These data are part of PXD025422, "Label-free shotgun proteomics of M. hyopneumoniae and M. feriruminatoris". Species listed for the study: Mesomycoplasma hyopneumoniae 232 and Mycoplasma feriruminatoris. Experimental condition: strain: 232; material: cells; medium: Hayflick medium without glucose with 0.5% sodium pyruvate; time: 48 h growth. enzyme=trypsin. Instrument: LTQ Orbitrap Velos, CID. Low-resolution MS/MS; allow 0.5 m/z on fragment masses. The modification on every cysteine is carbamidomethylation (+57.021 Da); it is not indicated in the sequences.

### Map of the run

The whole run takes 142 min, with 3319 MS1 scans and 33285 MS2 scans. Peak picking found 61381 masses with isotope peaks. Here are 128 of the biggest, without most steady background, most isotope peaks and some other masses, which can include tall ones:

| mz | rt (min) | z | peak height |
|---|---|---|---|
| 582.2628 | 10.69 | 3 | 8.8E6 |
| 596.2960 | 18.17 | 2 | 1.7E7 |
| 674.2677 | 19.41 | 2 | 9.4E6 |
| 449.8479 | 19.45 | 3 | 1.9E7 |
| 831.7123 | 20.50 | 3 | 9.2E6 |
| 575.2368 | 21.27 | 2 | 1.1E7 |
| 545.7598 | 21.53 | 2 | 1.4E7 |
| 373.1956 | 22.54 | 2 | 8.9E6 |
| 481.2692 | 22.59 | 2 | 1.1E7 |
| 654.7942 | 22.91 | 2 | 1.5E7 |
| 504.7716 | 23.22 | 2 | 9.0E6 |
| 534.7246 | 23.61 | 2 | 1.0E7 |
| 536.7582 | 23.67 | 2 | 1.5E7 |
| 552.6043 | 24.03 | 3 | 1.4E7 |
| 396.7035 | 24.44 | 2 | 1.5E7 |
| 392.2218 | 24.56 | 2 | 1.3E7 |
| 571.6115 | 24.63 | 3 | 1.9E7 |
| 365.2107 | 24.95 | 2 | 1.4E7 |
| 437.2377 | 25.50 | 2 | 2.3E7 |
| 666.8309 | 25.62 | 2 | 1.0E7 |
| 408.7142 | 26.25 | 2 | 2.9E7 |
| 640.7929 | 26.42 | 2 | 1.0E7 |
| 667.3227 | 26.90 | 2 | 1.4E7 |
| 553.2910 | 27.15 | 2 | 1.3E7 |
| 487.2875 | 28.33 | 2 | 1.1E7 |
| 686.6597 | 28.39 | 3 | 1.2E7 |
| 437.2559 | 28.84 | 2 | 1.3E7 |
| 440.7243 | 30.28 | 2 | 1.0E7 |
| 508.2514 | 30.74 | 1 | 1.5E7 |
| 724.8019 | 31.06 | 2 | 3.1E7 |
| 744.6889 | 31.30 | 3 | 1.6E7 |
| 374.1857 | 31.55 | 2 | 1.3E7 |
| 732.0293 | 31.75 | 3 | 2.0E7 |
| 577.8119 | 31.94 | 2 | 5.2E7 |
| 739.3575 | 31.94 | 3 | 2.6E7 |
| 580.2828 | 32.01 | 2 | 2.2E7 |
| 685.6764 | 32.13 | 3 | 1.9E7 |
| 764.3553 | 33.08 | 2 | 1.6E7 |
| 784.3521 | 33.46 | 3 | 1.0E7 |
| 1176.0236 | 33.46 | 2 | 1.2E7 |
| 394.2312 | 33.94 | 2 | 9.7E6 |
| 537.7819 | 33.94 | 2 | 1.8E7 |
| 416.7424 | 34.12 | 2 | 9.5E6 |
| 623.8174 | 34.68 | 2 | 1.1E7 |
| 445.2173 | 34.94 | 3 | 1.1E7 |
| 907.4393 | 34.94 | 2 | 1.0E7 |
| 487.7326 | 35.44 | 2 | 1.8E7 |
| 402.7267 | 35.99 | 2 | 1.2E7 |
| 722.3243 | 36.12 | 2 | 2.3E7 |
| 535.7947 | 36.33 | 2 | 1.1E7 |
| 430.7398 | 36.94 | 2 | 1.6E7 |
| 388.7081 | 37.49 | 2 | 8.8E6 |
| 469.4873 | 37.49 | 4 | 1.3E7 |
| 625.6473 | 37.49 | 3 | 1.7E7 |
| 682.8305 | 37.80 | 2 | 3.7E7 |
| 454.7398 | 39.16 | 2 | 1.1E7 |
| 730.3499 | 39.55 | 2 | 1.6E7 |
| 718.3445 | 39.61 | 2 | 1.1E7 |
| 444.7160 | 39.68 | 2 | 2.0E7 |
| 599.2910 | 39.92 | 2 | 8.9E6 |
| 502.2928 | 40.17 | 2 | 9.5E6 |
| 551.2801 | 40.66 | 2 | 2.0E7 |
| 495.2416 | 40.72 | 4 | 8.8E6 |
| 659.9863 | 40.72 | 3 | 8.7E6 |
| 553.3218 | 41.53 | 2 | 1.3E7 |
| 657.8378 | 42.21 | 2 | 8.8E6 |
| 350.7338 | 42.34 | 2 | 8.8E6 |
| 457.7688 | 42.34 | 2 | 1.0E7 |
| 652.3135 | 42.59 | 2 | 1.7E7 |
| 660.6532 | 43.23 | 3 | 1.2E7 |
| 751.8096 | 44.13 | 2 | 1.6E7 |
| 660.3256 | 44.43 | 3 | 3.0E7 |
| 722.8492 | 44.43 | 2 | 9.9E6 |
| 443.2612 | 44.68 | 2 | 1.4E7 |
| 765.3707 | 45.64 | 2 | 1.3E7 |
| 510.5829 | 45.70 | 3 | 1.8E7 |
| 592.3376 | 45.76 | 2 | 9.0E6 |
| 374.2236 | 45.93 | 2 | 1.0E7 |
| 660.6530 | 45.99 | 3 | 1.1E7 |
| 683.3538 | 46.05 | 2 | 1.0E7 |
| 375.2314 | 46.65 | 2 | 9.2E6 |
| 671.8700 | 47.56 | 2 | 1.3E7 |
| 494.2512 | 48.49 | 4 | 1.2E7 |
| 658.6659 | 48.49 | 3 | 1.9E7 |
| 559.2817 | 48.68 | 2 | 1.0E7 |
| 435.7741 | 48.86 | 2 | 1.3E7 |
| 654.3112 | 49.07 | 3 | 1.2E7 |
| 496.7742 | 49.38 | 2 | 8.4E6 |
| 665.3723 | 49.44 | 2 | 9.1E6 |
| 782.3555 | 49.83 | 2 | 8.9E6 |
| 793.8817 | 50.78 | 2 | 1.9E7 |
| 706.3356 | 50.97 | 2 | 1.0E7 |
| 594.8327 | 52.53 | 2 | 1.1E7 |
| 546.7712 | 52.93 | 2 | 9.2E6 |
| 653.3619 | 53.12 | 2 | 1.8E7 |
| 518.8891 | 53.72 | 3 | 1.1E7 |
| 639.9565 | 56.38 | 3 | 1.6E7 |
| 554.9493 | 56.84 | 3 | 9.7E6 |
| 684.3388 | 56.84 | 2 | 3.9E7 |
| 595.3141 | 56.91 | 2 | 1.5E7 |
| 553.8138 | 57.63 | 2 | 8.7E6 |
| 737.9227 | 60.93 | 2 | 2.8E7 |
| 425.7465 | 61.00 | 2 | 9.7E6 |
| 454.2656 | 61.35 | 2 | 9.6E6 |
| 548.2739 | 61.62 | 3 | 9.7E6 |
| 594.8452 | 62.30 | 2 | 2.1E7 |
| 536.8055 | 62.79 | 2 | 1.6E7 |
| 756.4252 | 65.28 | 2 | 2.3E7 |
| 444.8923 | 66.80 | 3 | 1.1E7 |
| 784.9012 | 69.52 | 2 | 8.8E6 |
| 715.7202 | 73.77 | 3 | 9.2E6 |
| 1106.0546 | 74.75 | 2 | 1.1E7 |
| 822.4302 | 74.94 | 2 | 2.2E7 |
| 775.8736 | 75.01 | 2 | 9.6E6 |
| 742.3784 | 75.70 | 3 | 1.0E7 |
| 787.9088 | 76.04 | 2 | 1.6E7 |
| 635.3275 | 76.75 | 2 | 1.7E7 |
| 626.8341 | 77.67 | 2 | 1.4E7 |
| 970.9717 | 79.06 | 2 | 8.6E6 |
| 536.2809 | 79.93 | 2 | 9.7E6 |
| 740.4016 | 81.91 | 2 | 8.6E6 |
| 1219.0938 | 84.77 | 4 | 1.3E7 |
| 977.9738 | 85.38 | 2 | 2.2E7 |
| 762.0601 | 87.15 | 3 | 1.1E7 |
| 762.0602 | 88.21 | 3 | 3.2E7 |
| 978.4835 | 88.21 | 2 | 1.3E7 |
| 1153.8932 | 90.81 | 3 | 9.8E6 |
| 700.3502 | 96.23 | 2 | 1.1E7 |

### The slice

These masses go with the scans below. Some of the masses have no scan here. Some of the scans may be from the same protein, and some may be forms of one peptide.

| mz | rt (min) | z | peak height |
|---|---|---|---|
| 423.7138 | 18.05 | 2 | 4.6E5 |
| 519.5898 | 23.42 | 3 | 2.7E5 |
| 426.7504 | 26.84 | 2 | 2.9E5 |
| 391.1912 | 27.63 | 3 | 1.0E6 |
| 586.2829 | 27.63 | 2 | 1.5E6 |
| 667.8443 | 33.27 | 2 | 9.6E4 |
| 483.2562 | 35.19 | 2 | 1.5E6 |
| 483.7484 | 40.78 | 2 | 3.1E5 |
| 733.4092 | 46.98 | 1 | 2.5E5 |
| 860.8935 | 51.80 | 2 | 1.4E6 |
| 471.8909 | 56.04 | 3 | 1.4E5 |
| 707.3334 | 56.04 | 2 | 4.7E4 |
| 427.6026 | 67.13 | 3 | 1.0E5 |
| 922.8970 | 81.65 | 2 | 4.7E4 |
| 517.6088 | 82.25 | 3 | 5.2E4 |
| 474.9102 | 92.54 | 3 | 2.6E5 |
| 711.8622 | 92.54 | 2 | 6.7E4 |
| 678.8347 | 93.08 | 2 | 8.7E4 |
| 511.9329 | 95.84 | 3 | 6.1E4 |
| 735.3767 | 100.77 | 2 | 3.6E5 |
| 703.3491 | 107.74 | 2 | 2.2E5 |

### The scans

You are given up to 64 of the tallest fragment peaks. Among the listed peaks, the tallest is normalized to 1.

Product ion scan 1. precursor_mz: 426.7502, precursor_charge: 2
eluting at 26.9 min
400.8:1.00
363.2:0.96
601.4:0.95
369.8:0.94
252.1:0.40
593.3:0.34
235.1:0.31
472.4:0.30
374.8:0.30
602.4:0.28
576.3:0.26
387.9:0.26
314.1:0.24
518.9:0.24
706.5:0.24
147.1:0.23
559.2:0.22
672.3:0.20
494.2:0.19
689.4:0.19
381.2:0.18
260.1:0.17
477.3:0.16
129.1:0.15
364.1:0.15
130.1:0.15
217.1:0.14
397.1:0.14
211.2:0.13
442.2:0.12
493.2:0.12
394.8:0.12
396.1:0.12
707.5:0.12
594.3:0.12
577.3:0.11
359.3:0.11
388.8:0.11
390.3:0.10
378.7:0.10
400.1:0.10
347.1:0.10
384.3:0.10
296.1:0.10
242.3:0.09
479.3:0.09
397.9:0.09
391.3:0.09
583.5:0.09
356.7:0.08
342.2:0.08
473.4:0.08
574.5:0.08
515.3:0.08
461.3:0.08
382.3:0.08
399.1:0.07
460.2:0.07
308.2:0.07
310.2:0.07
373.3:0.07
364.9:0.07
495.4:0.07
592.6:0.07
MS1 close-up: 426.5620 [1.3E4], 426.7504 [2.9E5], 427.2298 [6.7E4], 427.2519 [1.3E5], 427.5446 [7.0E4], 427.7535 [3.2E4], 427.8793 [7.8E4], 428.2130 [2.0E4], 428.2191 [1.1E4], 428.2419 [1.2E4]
Matched peaks:
| m/z | ion |
|---|---|
| 363.2 | b3-H2O |
| 601.4 | y5 |
| 369.8 | y6^2 |
| 252.1 | b2 |
| 593.3 | b5 |
| 235.1 | b2-NH3 |
| 472.4 | y4 |
| 602.4 | y5+i |
| 576.3 | b5-NH3 |
| 706.5 | b6 |
| 147.1 | y1 |
| 494.2 | b4 |
| 689.4 | b6-NH3 |
| 381.2 | b3 |
| 260.1 | y2 |
| 129.1 | y1-H2O |
| 707.5 | b6+i |
| 594.3 | b5+i |
| 577.3 | b5-NH3+i |
| 359.3 | y3 |
| 473.4 | y4+i |
| 495.4 | b4+i |
ID: NHEIVLK
Confidence: firm
Lower-ranked matches: -
Source protein: ATPase dynein-related AAA domain-containing protein (mhp696, Q5ZZL2, Mesomycoplasma hyopneumoniae)

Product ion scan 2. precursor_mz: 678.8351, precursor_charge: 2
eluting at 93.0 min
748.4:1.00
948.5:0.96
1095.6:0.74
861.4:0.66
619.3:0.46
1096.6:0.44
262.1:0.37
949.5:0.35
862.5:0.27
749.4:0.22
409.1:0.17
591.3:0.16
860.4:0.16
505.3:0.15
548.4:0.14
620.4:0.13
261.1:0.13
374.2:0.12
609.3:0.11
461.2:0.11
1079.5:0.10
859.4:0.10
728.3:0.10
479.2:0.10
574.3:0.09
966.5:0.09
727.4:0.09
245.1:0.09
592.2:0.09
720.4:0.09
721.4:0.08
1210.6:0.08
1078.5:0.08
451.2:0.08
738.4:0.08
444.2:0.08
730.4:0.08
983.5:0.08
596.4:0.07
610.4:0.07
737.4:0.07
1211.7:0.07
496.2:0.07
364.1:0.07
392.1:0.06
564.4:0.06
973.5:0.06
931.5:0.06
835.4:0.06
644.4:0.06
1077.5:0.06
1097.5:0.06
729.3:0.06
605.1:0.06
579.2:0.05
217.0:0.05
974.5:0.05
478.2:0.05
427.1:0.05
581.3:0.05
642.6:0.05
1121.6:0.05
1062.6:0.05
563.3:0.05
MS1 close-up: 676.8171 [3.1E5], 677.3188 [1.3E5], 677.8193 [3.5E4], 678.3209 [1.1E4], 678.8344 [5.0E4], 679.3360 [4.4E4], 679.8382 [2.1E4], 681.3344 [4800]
Matched peaks:
| m/z | ion |
|---|---|
| 748.4 | y6 |
| 948.5 | y8 |
| 1095.6 | y9 |
| 861.4 | y7 |
| 619.3 | y5 |
| 262.1 | b2 |
| 949.5 | y8+i |
| 862.5 | y7+i |
| 749.4 | y6+i |
| 409.1 | b3 |
| 591.3 | b5-H2O |
| 505.3 | y4 |
| 548.4 | y9^2 |
| 620.4 | y5+i |
| 261.1 | y2 |
| 374.2 | y3 |
| 609.3 | b5 |
| 1079.5 | b9-NH3 |
| 479.2 | b4-NH3 |
| 245.1 | b2-NH3 |
| 720.4 | b6-H2O |
| 1210.6 | b10 |
| 1078.5 | b9-H2O or y9-NH3 |
| 738.4 | b6 |
| 730.4 | y6-H2O |
| 983.5 | b8 |
| 1211.7 | b10+i |
| 496.2 | b4 |
| 392.1 | b3-NH3 |
| 835.4 | b7-NH3 |
| 1077.5 | y9-H2O |
| 478.2 | b4-H2O |
| 581.3 | a5 |
ID: FNFSLENMLNK
Confidence: firm
Lower-ranked matches: -
Source protein: ATPase dynein-related AAA domain-containing protein (mhp696, Q5ZZL2, Mesomycoplasma hyopneumoniae)

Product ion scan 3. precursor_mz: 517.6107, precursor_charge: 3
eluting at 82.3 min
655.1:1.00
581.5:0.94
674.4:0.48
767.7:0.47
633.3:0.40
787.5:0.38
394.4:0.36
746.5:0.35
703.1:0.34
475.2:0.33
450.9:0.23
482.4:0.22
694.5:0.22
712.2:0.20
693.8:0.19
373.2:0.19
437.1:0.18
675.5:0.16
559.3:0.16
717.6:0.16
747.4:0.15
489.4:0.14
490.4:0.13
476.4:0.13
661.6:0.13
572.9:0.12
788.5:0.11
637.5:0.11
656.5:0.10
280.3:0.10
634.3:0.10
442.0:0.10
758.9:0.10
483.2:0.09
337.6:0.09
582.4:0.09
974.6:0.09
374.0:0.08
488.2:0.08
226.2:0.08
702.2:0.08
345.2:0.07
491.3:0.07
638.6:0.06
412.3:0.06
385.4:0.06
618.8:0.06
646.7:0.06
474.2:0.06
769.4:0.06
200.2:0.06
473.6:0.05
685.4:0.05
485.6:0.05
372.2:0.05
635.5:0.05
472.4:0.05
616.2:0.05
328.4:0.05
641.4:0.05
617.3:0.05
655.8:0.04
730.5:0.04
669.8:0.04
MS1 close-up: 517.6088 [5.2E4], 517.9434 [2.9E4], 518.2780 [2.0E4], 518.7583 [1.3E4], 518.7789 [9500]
Matched peaks:
| m/z | ion |
|---|---|
| 655.1 | y10^2 |
| 581.5 | y9^2 |
| 674.4 | y5 |
| 633.3 | b5-H2O |
| 787.5 | y6 |
| 394.4 | y6^2 |
| 703.1 | b11^2 |
| 475.2 | y11^3 |
| 450.9 | y7^2 |
| 712.2 | y11^2 |
| 693.8 | b11-H2O^2 |
| 373.2 | b3-NH3 |
| 437.1 | y10^3 |
| 675.5 | y5+i |
| 559.3 | y4 |
| 788.5 | y6+i |
| 656.5 | y5-H2O |
| 280.3 | y4^2 |
| 442.0 | y7-H2O^2 |
| 337.6 | y5^2 |
| 226.2 | b2-NH3 |
| 412.3 | y3 |
| 769.4 | y6-H2O |
| 372.2 | b3-H2O |
ID: QNFFNILDFHKK
Confidence: firm
Lower-ranked matches: -
Source protein: ATPase dynein-related AAA domain-containing protein (mhp696, Q5ZZL2, Mesomycoplasma hyopneumoniae)

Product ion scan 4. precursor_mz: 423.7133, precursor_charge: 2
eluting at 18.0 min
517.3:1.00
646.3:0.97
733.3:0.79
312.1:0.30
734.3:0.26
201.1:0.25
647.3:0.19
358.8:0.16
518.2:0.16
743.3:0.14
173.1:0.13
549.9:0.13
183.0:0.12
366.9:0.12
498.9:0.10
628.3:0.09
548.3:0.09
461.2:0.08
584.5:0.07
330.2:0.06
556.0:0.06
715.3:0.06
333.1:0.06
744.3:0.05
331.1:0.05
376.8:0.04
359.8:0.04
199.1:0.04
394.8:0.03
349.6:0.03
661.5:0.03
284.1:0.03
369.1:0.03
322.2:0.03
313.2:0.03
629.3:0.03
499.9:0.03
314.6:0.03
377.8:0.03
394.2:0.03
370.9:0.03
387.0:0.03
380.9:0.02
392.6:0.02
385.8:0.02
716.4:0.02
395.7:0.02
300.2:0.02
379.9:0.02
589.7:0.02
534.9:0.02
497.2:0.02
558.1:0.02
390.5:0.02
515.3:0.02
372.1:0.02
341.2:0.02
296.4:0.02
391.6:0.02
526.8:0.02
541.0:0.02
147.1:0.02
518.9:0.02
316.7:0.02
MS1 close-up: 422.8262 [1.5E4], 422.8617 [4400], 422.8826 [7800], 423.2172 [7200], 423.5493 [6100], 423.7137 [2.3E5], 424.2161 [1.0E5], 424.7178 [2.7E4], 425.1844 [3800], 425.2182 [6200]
Matched peaks:
| m/z | ion |
|---|---|
| 517.3 | y5 |
| 646.3 | y6 |
| 733.3 | y7 |
| 312.1 | b3-H2O |
| 734.3 | y7+i |
| 201.1 | b2 |
| 647.3 | y6+i |
| 518.2 | y5+i |
| 173.1 | a2 |
| 183.0 | b2-H2O |
| 628.3 | y6-H2O |
| 330.2 | b3 |
| 715.3 | y7-H2O |
| 333.1 | y3 |
| 147.1 | y1 |
ID: ISEPSGEK
Confidence: good
Lower-ranked matches: -
Source protein: ATPase dynein-related AAA domain-containing protein (mhp696, Q5ZZL2, Mesomycoplasma hyopneumoniae)

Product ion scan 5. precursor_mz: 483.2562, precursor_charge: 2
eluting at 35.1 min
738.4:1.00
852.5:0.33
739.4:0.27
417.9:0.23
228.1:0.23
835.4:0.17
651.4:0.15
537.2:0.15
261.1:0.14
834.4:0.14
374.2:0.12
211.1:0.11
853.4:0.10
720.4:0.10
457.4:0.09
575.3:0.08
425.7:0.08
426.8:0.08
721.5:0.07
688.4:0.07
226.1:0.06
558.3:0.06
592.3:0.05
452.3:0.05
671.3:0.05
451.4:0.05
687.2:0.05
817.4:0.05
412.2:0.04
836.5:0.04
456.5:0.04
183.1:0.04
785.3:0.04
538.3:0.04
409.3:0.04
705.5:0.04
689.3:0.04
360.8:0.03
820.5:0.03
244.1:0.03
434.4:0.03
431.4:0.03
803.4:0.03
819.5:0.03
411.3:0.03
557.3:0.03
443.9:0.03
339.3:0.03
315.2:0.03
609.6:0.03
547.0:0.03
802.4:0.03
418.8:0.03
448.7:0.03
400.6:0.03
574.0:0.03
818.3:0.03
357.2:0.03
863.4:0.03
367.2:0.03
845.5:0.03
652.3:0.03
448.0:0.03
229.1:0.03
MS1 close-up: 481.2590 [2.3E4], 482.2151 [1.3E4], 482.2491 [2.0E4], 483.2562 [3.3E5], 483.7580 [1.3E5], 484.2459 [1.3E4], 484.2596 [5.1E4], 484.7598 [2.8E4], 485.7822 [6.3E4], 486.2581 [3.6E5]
Matched peaks:
| m/z | ion |
|---|---|
| 738.4 | y6 |
| 852.5 | y7 |
| 739.4 | y6+i |
| 417.9 | y7-H2O^2 |
| 228.1 | b2 |
| 835.4 | y7-NH3 |
| 651.4 | y5 |
| 537.2 | y4 |
| 261.1 | y2 |
| 834.4 | y7-H2O |
| 374.2 | y3 |
| 211.1 | b2-NH3 |
| 853.4 | y7+i |
| 720.4 | y6-H2O |
| 575.3 | b5-NH3 |
| 688.4 | b6-NH3 |
| 592.3 | b5 |
| 412.2 | b4-NH3 |
| 836.5 | y7-NH3+i |
| 538.3 | y4+i |
| 705.5 | b6 |
| 689.3 | b6-NH3+i |
| 244.1 | y2-NH3 |
| 819.5 | b7 |
| 315.2 | b3 |
| 802.4 | b7-NH3 |
| 357.2 | y3-NH3 |
| 652.3 | y5+i |
ID: INSNYLNK
Confidence: firm
Lower-ranked matches: -
Source protein: ATPase dynein-related AAA domain-containing protein (mhp696, Q5ZZL2, Mesomycoplasma hyopneumoniae)

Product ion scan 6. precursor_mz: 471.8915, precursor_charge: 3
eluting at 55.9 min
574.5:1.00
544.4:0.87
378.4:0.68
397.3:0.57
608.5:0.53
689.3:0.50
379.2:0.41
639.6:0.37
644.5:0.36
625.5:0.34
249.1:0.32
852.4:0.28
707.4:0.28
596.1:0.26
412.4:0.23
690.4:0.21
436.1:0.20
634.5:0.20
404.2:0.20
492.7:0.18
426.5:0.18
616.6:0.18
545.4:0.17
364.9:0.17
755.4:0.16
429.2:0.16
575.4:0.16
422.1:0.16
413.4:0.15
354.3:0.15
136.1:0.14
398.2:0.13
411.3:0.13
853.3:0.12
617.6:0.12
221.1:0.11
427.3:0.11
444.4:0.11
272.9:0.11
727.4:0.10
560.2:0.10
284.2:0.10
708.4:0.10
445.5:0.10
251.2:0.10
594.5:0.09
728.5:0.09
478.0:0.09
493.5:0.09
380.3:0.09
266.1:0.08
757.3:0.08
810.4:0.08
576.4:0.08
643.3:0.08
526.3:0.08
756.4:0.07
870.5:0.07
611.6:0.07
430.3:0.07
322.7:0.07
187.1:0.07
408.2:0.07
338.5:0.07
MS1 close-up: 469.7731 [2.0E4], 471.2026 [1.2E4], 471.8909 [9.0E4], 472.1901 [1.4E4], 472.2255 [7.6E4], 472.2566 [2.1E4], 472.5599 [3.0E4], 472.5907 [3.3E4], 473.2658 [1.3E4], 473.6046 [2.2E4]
Matched peaks:
| m/z | ion |
|---|---|
| 574.5 | y8^2 |
| 544.4 | y4 |
| 397.3 | y3 |
| 625.5 | b9-H2O^2 |
| 249.1 | b2-H2O |
| 707.4 | y5 or b5 |
| 634.5 | b9^2 |
| 492.7 | y7^2 |
| 545.4 | y4+i |
| 429.2 | y9^3 |
| 354.3 | y5^2 or b5^2 |
| 136.1 | imm(Y) |
| 398.2 | y3+i |
| 411.3 | y6^2 |
| 272.9 | y4^2 |
| 284.2 | y2 |
| 526.3 | y4-H2O |
| 870.5 | b6 |
ID: EHYYNYFIHK
Confidence: firm
Lower-ranked matches: -
Source protein: ATPase dynein-related AAA domain-containing protein (mhp696, Q5ZZL2, Mesomycoplasma hyopneumoniae)

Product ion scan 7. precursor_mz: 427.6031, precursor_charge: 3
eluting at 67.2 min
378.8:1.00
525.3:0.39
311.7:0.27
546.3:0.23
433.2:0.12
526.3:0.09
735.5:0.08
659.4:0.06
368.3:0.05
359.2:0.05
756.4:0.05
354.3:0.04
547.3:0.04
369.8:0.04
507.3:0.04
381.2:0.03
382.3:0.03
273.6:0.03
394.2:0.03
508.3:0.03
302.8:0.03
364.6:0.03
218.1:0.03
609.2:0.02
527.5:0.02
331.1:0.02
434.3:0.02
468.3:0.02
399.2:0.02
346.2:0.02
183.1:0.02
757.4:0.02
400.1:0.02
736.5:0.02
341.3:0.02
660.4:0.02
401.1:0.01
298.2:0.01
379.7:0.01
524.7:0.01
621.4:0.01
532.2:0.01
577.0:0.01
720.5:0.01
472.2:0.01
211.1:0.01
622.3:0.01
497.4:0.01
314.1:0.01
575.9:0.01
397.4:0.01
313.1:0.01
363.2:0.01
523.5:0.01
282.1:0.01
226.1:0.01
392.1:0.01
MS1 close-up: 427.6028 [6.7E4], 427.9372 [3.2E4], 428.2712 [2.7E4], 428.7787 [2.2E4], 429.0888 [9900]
Matched peaks:
| m/z | ion |
|---|---|
| 378.8 | y7^2 |
| 525.3 | b5 |
| 311.7 | b6^2 |
| 546.3 | y5 |
| 433.2 | y4 |
| 526.3 | b5+i |
| 735.5 | b7 |
| 659.4 | y6 |
| 368.3 | b7^2 |
| 359.2 | b7-H2O^2 |
| 756.4 | y7 |
| 547.3 | y5+i |
| 369.8 | y7-H2O^2 |
| 507.3 | b5-H2O |
| 394.2 | b4-H2O |
| 218.1 | y2 |
| 434.3 | y4+i |
| 468.3 | b9^2 |
| 757.4 | y7+i |
| 736.5 | b7+i |
| 660.4 | y6+i |
ID: KVPSLPLLSQAK
Confidence: firm
Lower-ranked matches: -
Source protein: ATPase dynein-related AAA domain-containing protein (mhp696, Q5ZZL2, Mesomycoplasma hyopneumoniae)

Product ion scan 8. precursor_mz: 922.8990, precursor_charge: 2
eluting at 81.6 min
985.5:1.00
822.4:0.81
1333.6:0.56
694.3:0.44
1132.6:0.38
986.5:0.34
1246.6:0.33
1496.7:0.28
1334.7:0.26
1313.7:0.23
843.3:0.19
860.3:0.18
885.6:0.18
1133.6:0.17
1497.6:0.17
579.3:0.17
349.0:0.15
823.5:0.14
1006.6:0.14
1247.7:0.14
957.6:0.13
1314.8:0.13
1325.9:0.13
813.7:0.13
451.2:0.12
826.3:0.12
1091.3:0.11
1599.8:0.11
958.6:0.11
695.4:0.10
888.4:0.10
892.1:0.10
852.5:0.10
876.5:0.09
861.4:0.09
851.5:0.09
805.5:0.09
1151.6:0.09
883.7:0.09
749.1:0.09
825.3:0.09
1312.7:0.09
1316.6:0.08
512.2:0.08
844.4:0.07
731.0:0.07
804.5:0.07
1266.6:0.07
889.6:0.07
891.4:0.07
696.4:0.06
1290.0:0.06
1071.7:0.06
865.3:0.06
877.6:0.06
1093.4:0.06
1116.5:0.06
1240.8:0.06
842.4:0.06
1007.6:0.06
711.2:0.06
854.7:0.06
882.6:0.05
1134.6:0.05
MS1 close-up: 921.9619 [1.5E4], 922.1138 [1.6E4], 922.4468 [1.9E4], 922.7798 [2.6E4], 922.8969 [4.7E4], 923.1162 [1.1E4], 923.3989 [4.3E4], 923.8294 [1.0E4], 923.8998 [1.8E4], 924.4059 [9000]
Matched peaks:
| m/z | ion |
|---|---|
| 985.5 | y7 |
| 822.4 | y6 |
| 1333.6 | y10 |
| 694.3 | y5 |
| 1132.6 | y8 |
| 986.5 | y7+i |
| 1246.6 | y9 |
| 1496.7 | y11 |
| 1334.7 | y10+i |
| 843.3 | b7-NH3 |
| 860.3 | b7 |
| 1133.6 | y8+i |
| 1497.6 | y11+i |
| 579.3 | y4 |
| 823.5 | y6+i |
| 1247.7 | y9+i |
| 451.2 | y3 |
| 861.4 | b7+i |
| 1151.6 | b9 |
| 749.1 | y11^2 |
| 1316.6 | y10-NH3 |
| 512.2 | b4 |
| 844.4 | b7-NH3+i |
| 804.5 | y6-H2O |
| 1266.6 | b10 |
| 842.4 | b7-H2O |
ID: NSFYSNFYQDQFER
Confidence: firm
Lower-ranked matches: -
Source protein: ATPase dynein-related AAA domain-containing protein (mhp696, Q5ZZL2, Mesomycoplasma hyopneumoniae)

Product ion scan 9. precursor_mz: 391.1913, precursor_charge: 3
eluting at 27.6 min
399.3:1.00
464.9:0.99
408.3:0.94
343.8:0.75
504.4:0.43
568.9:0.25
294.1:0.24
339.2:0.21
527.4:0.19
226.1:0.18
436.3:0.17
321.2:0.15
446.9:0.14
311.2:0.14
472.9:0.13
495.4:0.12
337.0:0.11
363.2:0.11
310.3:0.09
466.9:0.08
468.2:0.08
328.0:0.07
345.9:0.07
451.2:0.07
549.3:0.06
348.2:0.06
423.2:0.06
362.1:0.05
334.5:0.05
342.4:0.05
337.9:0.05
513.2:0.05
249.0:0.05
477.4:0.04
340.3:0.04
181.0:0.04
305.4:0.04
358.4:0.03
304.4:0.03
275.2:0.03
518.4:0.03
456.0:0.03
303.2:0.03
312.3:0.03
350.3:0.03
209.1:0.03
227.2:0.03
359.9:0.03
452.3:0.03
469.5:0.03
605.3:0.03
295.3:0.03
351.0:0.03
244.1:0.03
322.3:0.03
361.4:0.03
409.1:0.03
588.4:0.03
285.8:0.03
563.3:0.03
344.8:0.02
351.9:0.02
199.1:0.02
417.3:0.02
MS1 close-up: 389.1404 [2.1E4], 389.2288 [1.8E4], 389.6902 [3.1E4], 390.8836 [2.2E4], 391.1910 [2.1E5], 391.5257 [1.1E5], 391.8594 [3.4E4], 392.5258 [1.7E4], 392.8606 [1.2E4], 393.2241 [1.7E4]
Matched peaks:
| m/z | ion |
|---|---|
| 399.3 | y7-H2O^2 |
| 464.9 | y8^2 |
| 408.3 | y7^2 |
| 343.8 | y6^2 |
| 504.4 | b9-H2O^2 |
| 339.2 | b3-H2O |
| 226.1 | b2-H2O |
| 436.3 | y4 |
| 321.2 | y3 |
| 310.3 | y8^3 |
| 549.3 | y5 |
| 244.1 | b2 |
ID: ENLEHIDSSK
Confidence: firm
Lower-ranked matches: -
Source protein: ATPase dynein-related AAA domain-containing protein (mhp696, Q5ZZL2, Mesomycoplasma hyopneumoniae)

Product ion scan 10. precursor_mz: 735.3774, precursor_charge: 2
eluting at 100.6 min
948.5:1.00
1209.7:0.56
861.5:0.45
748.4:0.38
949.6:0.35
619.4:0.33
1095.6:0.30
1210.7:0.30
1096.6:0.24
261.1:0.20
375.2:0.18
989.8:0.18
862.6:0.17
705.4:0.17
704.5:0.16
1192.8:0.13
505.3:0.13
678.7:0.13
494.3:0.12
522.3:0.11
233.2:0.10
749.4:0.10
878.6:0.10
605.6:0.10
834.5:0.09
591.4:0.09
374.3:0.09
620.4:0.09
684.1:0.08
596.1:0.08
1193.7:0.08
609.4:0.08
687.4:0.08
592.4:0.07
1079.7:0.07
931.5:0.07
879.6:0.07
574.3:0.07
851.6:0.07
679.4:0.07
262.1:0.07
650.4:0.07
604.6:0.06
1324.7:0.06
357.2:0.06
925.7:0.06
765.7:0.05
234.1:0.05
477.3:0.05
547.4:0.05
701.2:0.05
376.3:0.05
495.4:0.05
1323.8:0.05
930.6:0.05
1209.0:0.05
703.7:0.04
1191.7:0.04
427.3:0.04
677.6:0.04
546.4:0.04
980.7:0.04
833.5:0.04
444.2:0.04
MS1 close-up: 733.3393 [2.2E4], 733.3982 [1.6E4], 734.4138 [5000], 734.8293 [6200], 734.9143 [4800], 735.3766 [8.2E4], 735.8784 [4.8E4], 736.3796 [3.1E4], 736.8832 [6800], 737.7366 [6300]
Against scan 2, the neutral mass is about 113.08 Da heavier. Shared peaks include that scan's y3, y5, y6, y7, y8 and y9. Shifted by that mass: scan 2's b2 to 375.2 (b3 here), b3 to 522.3 (b4 here), b4 to 609.4 (b5 here), b6 to 851.6 (b7 here), b10 to 1323.8 (b11 here).
Matched peaks:
| m/z | ion |
|---|---|
| 948.5 | y8 |
| 1209.7 | y10 |
| 861.5 | y7 |
| 748.4 | y6 |
| 949.6 | y8+i |
| 619.4 | y5 |
| 1095.6 | y9 |
| 1210.7 | y10+i |
| 261.1 | y2 or b2 |
| 375.2 | b3 |
| 862.6 | y7+i |
| 705.4 | b6-NH3 |
| 704.5 | b6-H2O |
| 505.3 | y4 or b4-NH3 |
| 494.3 | a4 |
| 522.3 | b4 |
| 233.2 | a2 |
| 749.4 | y6+i |
| 605.6 | y10^2 |
| 834.5 | b7-NH3 |
| 591.4 | b5-H2O |
| 374.3 | y3 |
| 620.4 | y5+i |
| 609.4 | b5 |
| 1079.7 | b9-NH3 |
| 931.5 | y8-NH3 |
| 851.6 | b7 |
| 376.3 | b3+i |
| 1323.8 | b11 |
| 930.6 | y8-H2O |
| 833.5 | b7-H2O |
ID: LFNFSLENMLNK
Confidence: firm
Lower-ranked matches: -
Source protein: ATPase dynein-related AAA domain-containing protein (mhp696, Q5ZZL2, Mesomycoplasma hyopneumoniae)

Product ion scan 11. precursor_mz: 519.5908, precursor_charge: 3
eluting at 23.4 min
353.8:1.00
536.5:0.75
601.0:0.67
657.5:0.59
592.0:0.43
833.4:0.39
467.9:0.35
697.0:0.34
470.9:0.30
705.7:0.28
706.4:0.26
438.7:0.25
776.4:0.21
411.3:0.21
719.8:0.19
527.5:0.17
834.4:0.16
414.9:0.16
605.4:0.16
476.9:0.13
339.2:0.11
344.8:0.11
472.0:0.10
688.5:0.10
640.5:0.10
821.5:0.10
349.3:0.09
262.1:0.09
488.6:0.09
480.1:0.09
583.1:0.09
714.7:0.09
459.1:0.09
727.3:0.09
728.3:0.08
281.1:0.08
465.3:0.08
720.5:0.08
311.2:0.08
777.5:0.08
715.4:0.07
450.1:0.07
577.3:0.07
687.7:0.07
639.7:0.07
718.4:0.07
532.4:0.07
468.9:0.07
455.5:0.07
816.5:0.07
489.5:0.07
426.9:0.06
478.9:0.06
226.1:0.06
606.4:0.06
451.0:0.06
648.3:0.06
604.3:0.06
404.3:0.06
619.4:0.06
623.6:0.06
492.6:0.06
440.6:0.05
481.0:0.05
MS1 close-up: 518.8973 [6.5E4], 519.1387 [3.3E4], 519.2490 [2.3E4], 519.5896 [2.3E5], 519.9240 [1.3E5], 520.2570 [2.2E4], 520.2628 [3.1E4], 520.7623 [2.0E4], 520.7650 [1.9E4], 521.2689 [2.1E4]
Relative to scan 9, the neutral mass is about 385.20 Da heavier. Shifted by that mass, divided by the ion's charge: scan 9's y4 to 821.5 (y7 here), y6^2 to 536.5 (y9^2 here), y7^2 to 601.0 (y10^2 here), y8^2 to 657.5 (y11^2 here), y8^3 to 438.7 (y11^3 here).
Matched peaks:
| m/z | ion |
|---|---|
| 353.8 | y6^2 |
| 536.5 | y9^2 |
| 601.0 | y10^2 |
| 657.5 | y11^2 |
| 467.9 | y8^2 |
| 697.0 | b12-H2O^2 |
| 438.7 | y11^3 |
| 411.3 | y7^2 |
| 605.4 | b5-H2O |
| 476.9 | y12^3 |
| 339.2 | b3-H2O |
| 821.5 | y7 |
| 714.7 | y12^2 |
| 577.3 | b10^2 |
| 532.4 | y4 |
| 226.1 | b2-H2O |
| 606.4 | b5-H2O+i |
| 404.3 | y3 |
| 619.4 | y5 |
ID: ENLEHIDSSKQEK
Confidence: firm
Lower-ranked matches: -
Source protein: ATPase dynein-related AAA domain-containing protein (mhp696, Q5ZZL2, Mesomycoplasma hyopneumoniae)

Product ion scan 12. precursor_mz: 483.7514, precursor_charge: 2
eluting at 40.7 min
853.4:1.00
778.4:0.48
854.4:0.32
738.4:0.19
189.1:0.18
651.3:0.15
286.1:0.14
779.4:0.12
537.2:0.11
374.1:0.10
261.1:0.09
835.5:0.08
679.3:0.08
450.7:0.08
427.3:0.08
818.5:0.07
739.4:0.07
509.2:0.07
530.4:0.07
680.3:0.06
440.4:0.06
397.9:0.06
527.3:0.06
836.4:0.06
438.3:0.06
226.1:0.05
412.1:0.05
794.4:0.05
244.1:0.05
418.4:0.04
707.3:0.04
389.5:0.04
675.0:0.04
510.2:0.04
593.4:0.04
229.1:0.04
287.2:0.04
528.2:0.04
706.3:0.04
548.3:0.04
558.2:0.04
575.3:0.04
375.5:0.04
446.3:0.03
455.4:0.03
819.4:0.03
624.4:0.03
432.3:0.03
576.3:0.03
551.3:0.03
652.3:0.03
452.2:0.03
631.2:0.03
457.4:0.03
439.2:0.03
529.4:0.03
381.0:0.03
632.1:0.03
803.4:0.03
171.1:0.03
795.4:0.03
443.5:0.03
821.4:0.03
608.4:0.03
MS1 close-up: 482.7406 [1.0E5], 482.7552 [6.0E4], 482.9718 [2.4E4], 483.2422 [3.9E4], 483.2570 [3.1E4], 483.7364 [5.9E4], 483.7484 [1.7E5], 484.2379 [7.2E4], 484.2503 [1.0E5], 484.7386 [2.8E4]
Relative to scan 5, the neutral mass is about 0.99 Da heavier. Shared peaks include scan 5's y2, y3, y4, y5 and y6.
Matched peaks:
| m/z | ion |
|---|---|
| 853.4 | y7 |
| 854.4 | y7+i |
| 738.4 | y6 |
| 651.3 | y5 |
| 537.2 | y4 |
| 374.1 | y3 |
| 261.1 | y2 |
| 835.5 | y7-H2O |
| 739.4 | y6+i |
| 412.1 | b4-H2O |
| 244.1 | y2-NH3 |
| 229.1 | b2 |
| 706.3 | b6 |
| 575.3 | b5-H2O |
| 652.3 | y5+i |
| 803.4 | b7-NH3 |
ID: IN(deam)SNYLNK
Confidence: firm
Lower-ranked matches: -
Source protein: ATPase dynein-related AAA domain-containing protein (mhp696, Q5ZZL2, Mesomycoplasma hyopneumoniae)

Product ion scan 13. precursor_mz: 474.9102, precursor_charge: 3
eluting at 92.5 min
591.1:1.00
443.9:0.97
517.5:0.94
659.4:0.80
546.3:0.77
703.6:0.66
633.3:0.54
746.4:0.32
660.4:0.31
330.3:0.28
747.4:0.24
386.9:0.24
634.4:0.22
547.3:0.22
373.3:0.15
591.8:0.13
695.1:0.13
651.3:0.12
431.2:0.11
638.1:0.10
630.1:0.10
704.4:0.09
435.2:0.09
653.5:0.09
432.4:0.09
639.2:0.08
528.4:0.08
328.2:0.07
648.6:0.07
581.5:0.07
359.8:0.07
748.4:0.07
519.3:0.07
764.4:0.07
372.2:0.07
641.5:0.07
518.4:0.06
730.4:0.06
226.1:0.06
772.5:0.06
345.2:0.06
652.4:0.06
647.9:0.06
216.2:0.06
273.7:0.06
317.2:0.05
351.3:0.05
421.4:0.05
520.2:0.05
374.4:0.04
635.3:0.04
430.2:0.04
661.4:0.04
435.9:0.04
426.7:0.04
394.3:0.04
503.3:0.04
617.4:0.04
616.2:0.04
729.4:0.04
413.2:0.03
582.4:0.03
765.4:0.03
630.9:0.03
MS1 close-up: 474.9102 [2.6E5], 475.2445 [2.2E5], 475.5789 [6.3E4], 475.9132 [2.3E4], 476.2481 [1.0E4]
Relative to scan 3, the neutral mass is about 128.10 Da lighter. Moved by the same mass, divided by the ion's charge: that scan's y4 to 431.2 (y3 here), y5 to 546.3 (y4 here), y6 to 659.4 (y5 here), y6^2 to 330.3 (y5^2 here), y7^2 to 386.9 (y6^2 here).
Matched peaks:
| m/z | ion |
|---|---|
| 591.1 | y9^2 |
| 443.9 | y7^2 |
| 517.5 | y8^2 |
| 659.4 | y5 |
| 546.3 | y4 |
| 660.4 | y5+i |
| 330.3 | y5^2 |
| 386.9 | y6^2 |
| 547.3 | y4+i |
| 651.3 | b5 |
| 431.2 | y3 |
| 630.1 | b10-H2O^2 |
| 528.4 | y4-H2O |
| 519.3 | b4-H2O |
| 764.4 | b6 |
| 372.2 | b3-H2O |
| 772.5 | y6 |
| 652.4 | b5+i |
| 647.9 | y10^2 |
| 765.4 | b6+i |
ID: QNFFNILDFHK
Confidence: firm
Lower-ranked matches: -
Source protein: ATPase dynein-related AAA domain-containing protein (mhp696, Q5ZZL2, Mesomycoplasma hyopneumoniae)

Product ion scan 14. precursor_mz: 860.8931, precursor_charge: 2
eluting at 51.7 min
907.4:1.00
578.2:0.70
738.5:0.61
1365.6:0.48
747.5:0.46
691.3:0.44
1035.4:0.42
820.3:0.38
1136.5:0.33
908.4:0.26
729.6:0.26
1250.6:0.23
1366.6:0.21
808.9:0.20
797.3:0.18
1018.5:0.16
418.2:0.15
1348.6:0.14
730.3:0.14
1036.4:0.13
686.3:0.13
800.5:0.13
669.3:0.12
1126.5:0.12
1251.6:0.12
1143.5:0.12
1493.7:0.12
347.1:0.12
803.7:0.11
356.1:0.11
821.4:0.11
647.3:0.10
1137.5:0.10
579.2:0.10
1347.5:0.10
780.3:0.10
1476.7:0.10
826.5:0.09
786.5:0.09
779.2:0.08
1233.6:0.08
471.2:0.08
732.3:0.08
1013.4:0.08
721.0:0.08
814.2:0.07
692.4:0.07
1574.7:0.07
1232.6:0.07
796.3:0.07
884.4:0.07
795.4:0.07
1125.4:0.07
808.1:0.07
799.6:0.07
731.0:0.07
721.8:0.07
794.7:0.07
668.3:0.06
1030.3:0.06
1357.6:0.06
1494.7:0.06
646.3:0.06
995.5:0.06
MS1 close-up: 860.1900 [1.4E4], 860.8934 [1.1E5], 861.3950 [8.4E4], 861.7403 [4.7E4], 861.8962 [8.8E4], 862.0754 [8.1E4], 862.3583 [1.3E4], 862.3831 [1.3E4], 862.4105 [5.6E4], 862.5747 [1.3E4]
Matched peaks:
| m/z | ion |
|---|---|
| 907.4 | y8 |
| 578.2 | y5 |
| 738.5 | y13-H2O^2 |
| 1365.6 | y12 |
| 747.5 | y13^2 |
| 691.3 | y6 |
| 1035.4 | y9 |
| 820.3 | y7 |
| 1136.5 | y10 |
| 908.4 | y8+i |
| 1250.6 | y11 |
| 1366.6 | y12+i |
| 797.3 | b7-NH3 |
| 1018.5 | y9-NH3 |
| 418.2 | y4 |
| 1348.6 | y12-NH3 |
| 1036.4 | y9+i |
| 686.3 | b6 |
| 669.3 | b6-NH3 |
| 1126.5 | b10-NH3 |
| 1251.6 | y11+i |
| 1143.5 | b10 |
| 1493.7 | y13 |
| 347.1 | y3 |
| 356.1 | b3 |
| 821.4 | y7+i |
| 1137.5 | y10+i |
| 579.2 | y5+i |
| 1347.5 | y12-H2O |
| 1476.7 | y13-NH3 |
| 1233.6 | y11-NH3 |
| 471.2 | b4 |
| 1013.4 | b9-NH3 |
| 814.2 | b7 |
| 692.4 | y6+i |
| 1574.7 | b14 |
| 1232.6 | y11-H2O |
| 796.3 | b7-H2O |
| 884.4 | b8-NH3 |
| 1125.4 | b10-H2O |
| 668.3 | b6-H2O |
| 1030.3 | b9 |
| 1357.6 | b12-NH3 |
| 1494.7 | y13+i |
ID: NLQDNTQSEICAAEK
Confidence: firm
Lower-ranked matches: -
Source protein: ATPase dynein-related AAA domain-containing protein (mhp696, Q5ZZL2, Mesomycoplasma hyopneumoniae)

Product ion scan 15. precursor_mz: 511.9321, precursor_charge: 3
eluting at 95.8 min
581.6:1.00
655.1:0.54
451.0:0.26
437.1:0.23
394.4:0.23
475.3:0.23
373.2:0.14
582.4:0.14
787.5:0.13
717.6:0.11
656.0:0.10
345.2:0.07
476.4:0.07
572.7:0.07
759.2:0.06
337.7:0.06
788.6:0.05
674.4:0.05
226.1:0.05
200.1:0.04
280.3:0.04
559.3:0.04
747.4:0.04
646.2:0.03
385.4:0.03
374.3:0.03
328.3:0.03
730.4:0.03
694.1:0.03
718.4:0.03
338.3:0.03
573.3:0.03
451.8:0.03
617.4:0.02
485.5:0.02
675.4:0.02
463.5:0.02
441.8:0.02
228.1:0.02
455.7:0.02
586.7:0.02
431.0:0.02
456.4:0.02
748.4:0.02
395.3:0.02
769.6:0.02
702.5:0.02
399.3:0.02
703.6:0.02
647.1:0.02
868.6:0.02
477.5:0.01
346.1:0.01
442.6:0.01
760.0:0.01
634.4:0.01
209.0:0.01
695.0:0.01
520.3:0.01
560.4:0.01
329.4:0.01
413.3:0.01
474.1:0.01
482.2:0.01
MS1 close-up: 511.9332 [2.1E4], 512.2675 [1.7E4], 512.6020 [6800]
Against scan 3, the neutral mass is about 17.04 Da lighter. Shared peaks include that scan's y5^2, y6, y6^2, y7^2, y9^2, y10^2, y10^3 and y11^3.
Matched peaks:
| m/z | ion |
|---|---|
| 581.6 | y9^2 |
| 655.1 | y10^2 |
| 451.0 | y7^2 |
| 437.1 | y10^3 |
| 394.4 | y6^2 |
| 475.3 | y11^3 |
| 373.2 | b3 |
| 787.5 | y6 |
| 345.2 | a3 |
| 337.7 | y5^2 |
| 788.6 | y6+i |
| 674.4 | y5 |
| 226.1 | b2 |
| 280.3 | y4^2 |
| 559.3 | y4 |
| 747.4 | b6 |
| 617.4 | b5-NH3 |
| 675.4 | y5+i |
| 748.4 | b6+i |
| 560.4 | y4+i |
ID: (pyro)-QNFFNILDFHKK
Confidence: firm
Lower-ranked matches: -
Source protein: ATPase dynein-related AAA domain-containing protein (mhp696, Q5ZZL2, Mesomycoplasma hyopneumoniae)

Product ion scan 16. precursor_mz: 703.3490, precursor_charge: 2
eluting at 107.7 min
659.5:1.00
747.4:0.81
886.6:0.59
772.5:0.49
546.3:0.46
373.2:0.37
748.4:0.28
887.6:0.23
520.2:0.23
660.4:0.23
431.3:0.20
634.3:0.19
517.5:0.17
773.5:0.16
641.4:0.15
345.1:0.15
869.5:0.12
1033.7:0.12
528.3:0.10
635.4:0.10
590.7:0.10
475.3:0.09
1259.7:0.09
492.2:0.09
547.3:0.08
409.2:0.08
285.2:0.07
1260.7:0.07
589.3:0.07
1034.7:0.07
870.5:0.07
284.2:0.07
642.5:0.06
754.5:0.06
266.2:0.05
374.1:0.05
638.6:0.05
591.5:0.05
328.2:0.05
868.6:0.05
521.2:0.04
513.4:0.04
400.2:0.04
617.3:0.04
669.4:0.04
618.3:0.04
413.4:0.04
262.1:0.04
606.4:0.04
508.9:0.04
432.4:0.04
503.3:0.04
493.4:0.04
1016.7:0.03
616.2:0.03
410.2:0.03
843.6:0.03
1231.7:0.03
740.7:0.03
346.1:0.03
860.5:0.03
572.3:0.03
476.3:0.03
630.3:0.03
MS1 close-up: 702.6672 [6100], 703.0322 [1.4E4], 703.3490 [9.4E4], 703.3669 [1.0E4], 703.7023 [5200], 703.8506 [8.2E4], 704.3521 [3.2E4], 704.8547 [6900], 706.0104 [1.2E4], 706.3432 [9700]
Relative to scan 13, the neutral mass is about 17.03 Da lighter. The peaks in common include that scan's y3, y4, y5, y6 and y8^2. Shifted by that mass: that scan's b5 to 634.3, b6 to 747.4.
Matched peaks:
| m/z | ion |
|---|---|
| 659.5 | y5 |
| 747.4 | b6 |
| 886.6 | y7 |
| 772.5 | y6 |
| 546.3 | y4 |
| 373.2 | b3 |
| 748.4 | b6+i |
| 887.6 | y7+i |
| 520.2 | b4 |
| 660.4 | y5+i |
| 431.3 | y3 |
| 634.3 | b5 |
| 517.5 | y8^2 |
| 773.5 | y6+i |
| 641.4 | y5-H2O |
| 345.1 | a3 |
| 869.5 | y7-NH3 |
| 1033.7 | y8 |
| 528.3 | y4-H2O |
| 635.4 | b5+i |
| 1259.7 | b10 |
| 492.2 | a4 |
| 547.3 | y4+i |
| 1260.7 | b10+i |
| 1034.7 | y8+i |
| 870.5 | y7-NH3+i |
| 284.2 | y2 |
| 642.5 | y5-H2O+i |
| 754.5 | y6-H2O |
| 266.2 | y2-H2O |
| 374.1 | b3+i |
| 868.6 | y7-H2O |
| 521.2 | b4+i |
| 617.3 | b5-NH3 |
| 413.4 | y3-H2O |
| 606.4 | a5 |
| 432.4 | y3+i |
| 503.3 | b4-NH3 |
| 1016.7 | y8-NH3 |
| 843.6 | b7-NH3 |
| 1231.7 | a10 |
| 860.5 | b7 |
ID: (pyro)-QNFFNILDFHK
Confidence: firm
Lower-ranked matches: -
Source protein: ATPase dynein-related AAA domain-containing protein (mhp696, Q5ZZL2, Mesomycoplasma hyopneumoniae)

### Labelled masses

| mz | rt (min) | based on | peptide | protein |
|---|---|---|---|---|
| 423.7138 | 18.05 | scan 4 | ISEPSGEK | mhp696 |
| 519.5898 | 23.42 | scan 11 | ENLEHIDSSKQEK | mhp696 |
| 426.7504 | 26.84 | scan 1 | NHEIVLK | mhp696 |
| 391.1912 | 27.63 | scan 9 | ENLEHIDSSK | mhp696 |
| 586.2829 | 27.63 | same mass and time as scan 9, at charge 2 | ENLEHIDSSK | mhp696 |
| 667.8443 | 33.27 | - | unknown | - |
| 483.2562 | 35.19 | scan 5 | INSNYLNK | mhp696 |
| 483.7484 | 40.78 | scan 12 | IN(deam)SNYLNK | mhp696 |
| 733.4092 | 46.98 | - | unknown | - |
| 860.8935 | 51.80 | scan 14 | NLQDNTQSEICAAEK | mhp696 |
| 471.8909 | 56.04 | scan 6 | EHYYNYFIHK | mhp696 |
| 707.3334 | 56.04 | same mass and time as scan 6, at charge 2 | EHYYNYFIHK | mhp696 |
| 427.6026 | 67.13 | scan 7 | KVPSLPLLSQAK | mhp696 |
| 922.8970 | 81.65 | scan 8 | NSFYSNFYQDQFER | mhp696 |
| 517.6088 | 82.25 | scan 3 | QNFFNILDFHKK | mhp696 |
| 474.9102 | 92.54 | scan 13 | QNFFNILDFHK | mhp696 |
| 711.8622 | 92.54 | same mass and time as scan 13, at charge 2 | QNFFNILDFHK | mhp696 |
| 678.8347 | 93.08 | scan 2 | FNFSLENMLNK | mhp696 |
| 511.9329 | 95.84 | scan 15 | (pyro)-QNFFNILDFHKK | mhp696 |
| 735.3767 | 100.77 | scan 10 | LFNFSLENMLNK | mhp696 |
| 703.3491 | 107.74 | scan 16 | (pyro)-QNFFNILDFHK | mhp696 |

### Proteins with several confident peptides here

- Scans 1, 2, 3, 4, 5, 6, 7, 8, 9, 10, 11, 12, 13, 14, 15 and 16: 13 peptides of ATPase dynein-related AAA domain-containing protein (mhp696, Q5ZZL2, Mesomycoplasma hyopneumoniae). These scans cover residues 415-428, 433-455, 465-477, 481-488, 498-509, 529-538, 542-553 and 558-576 of its 867 residues.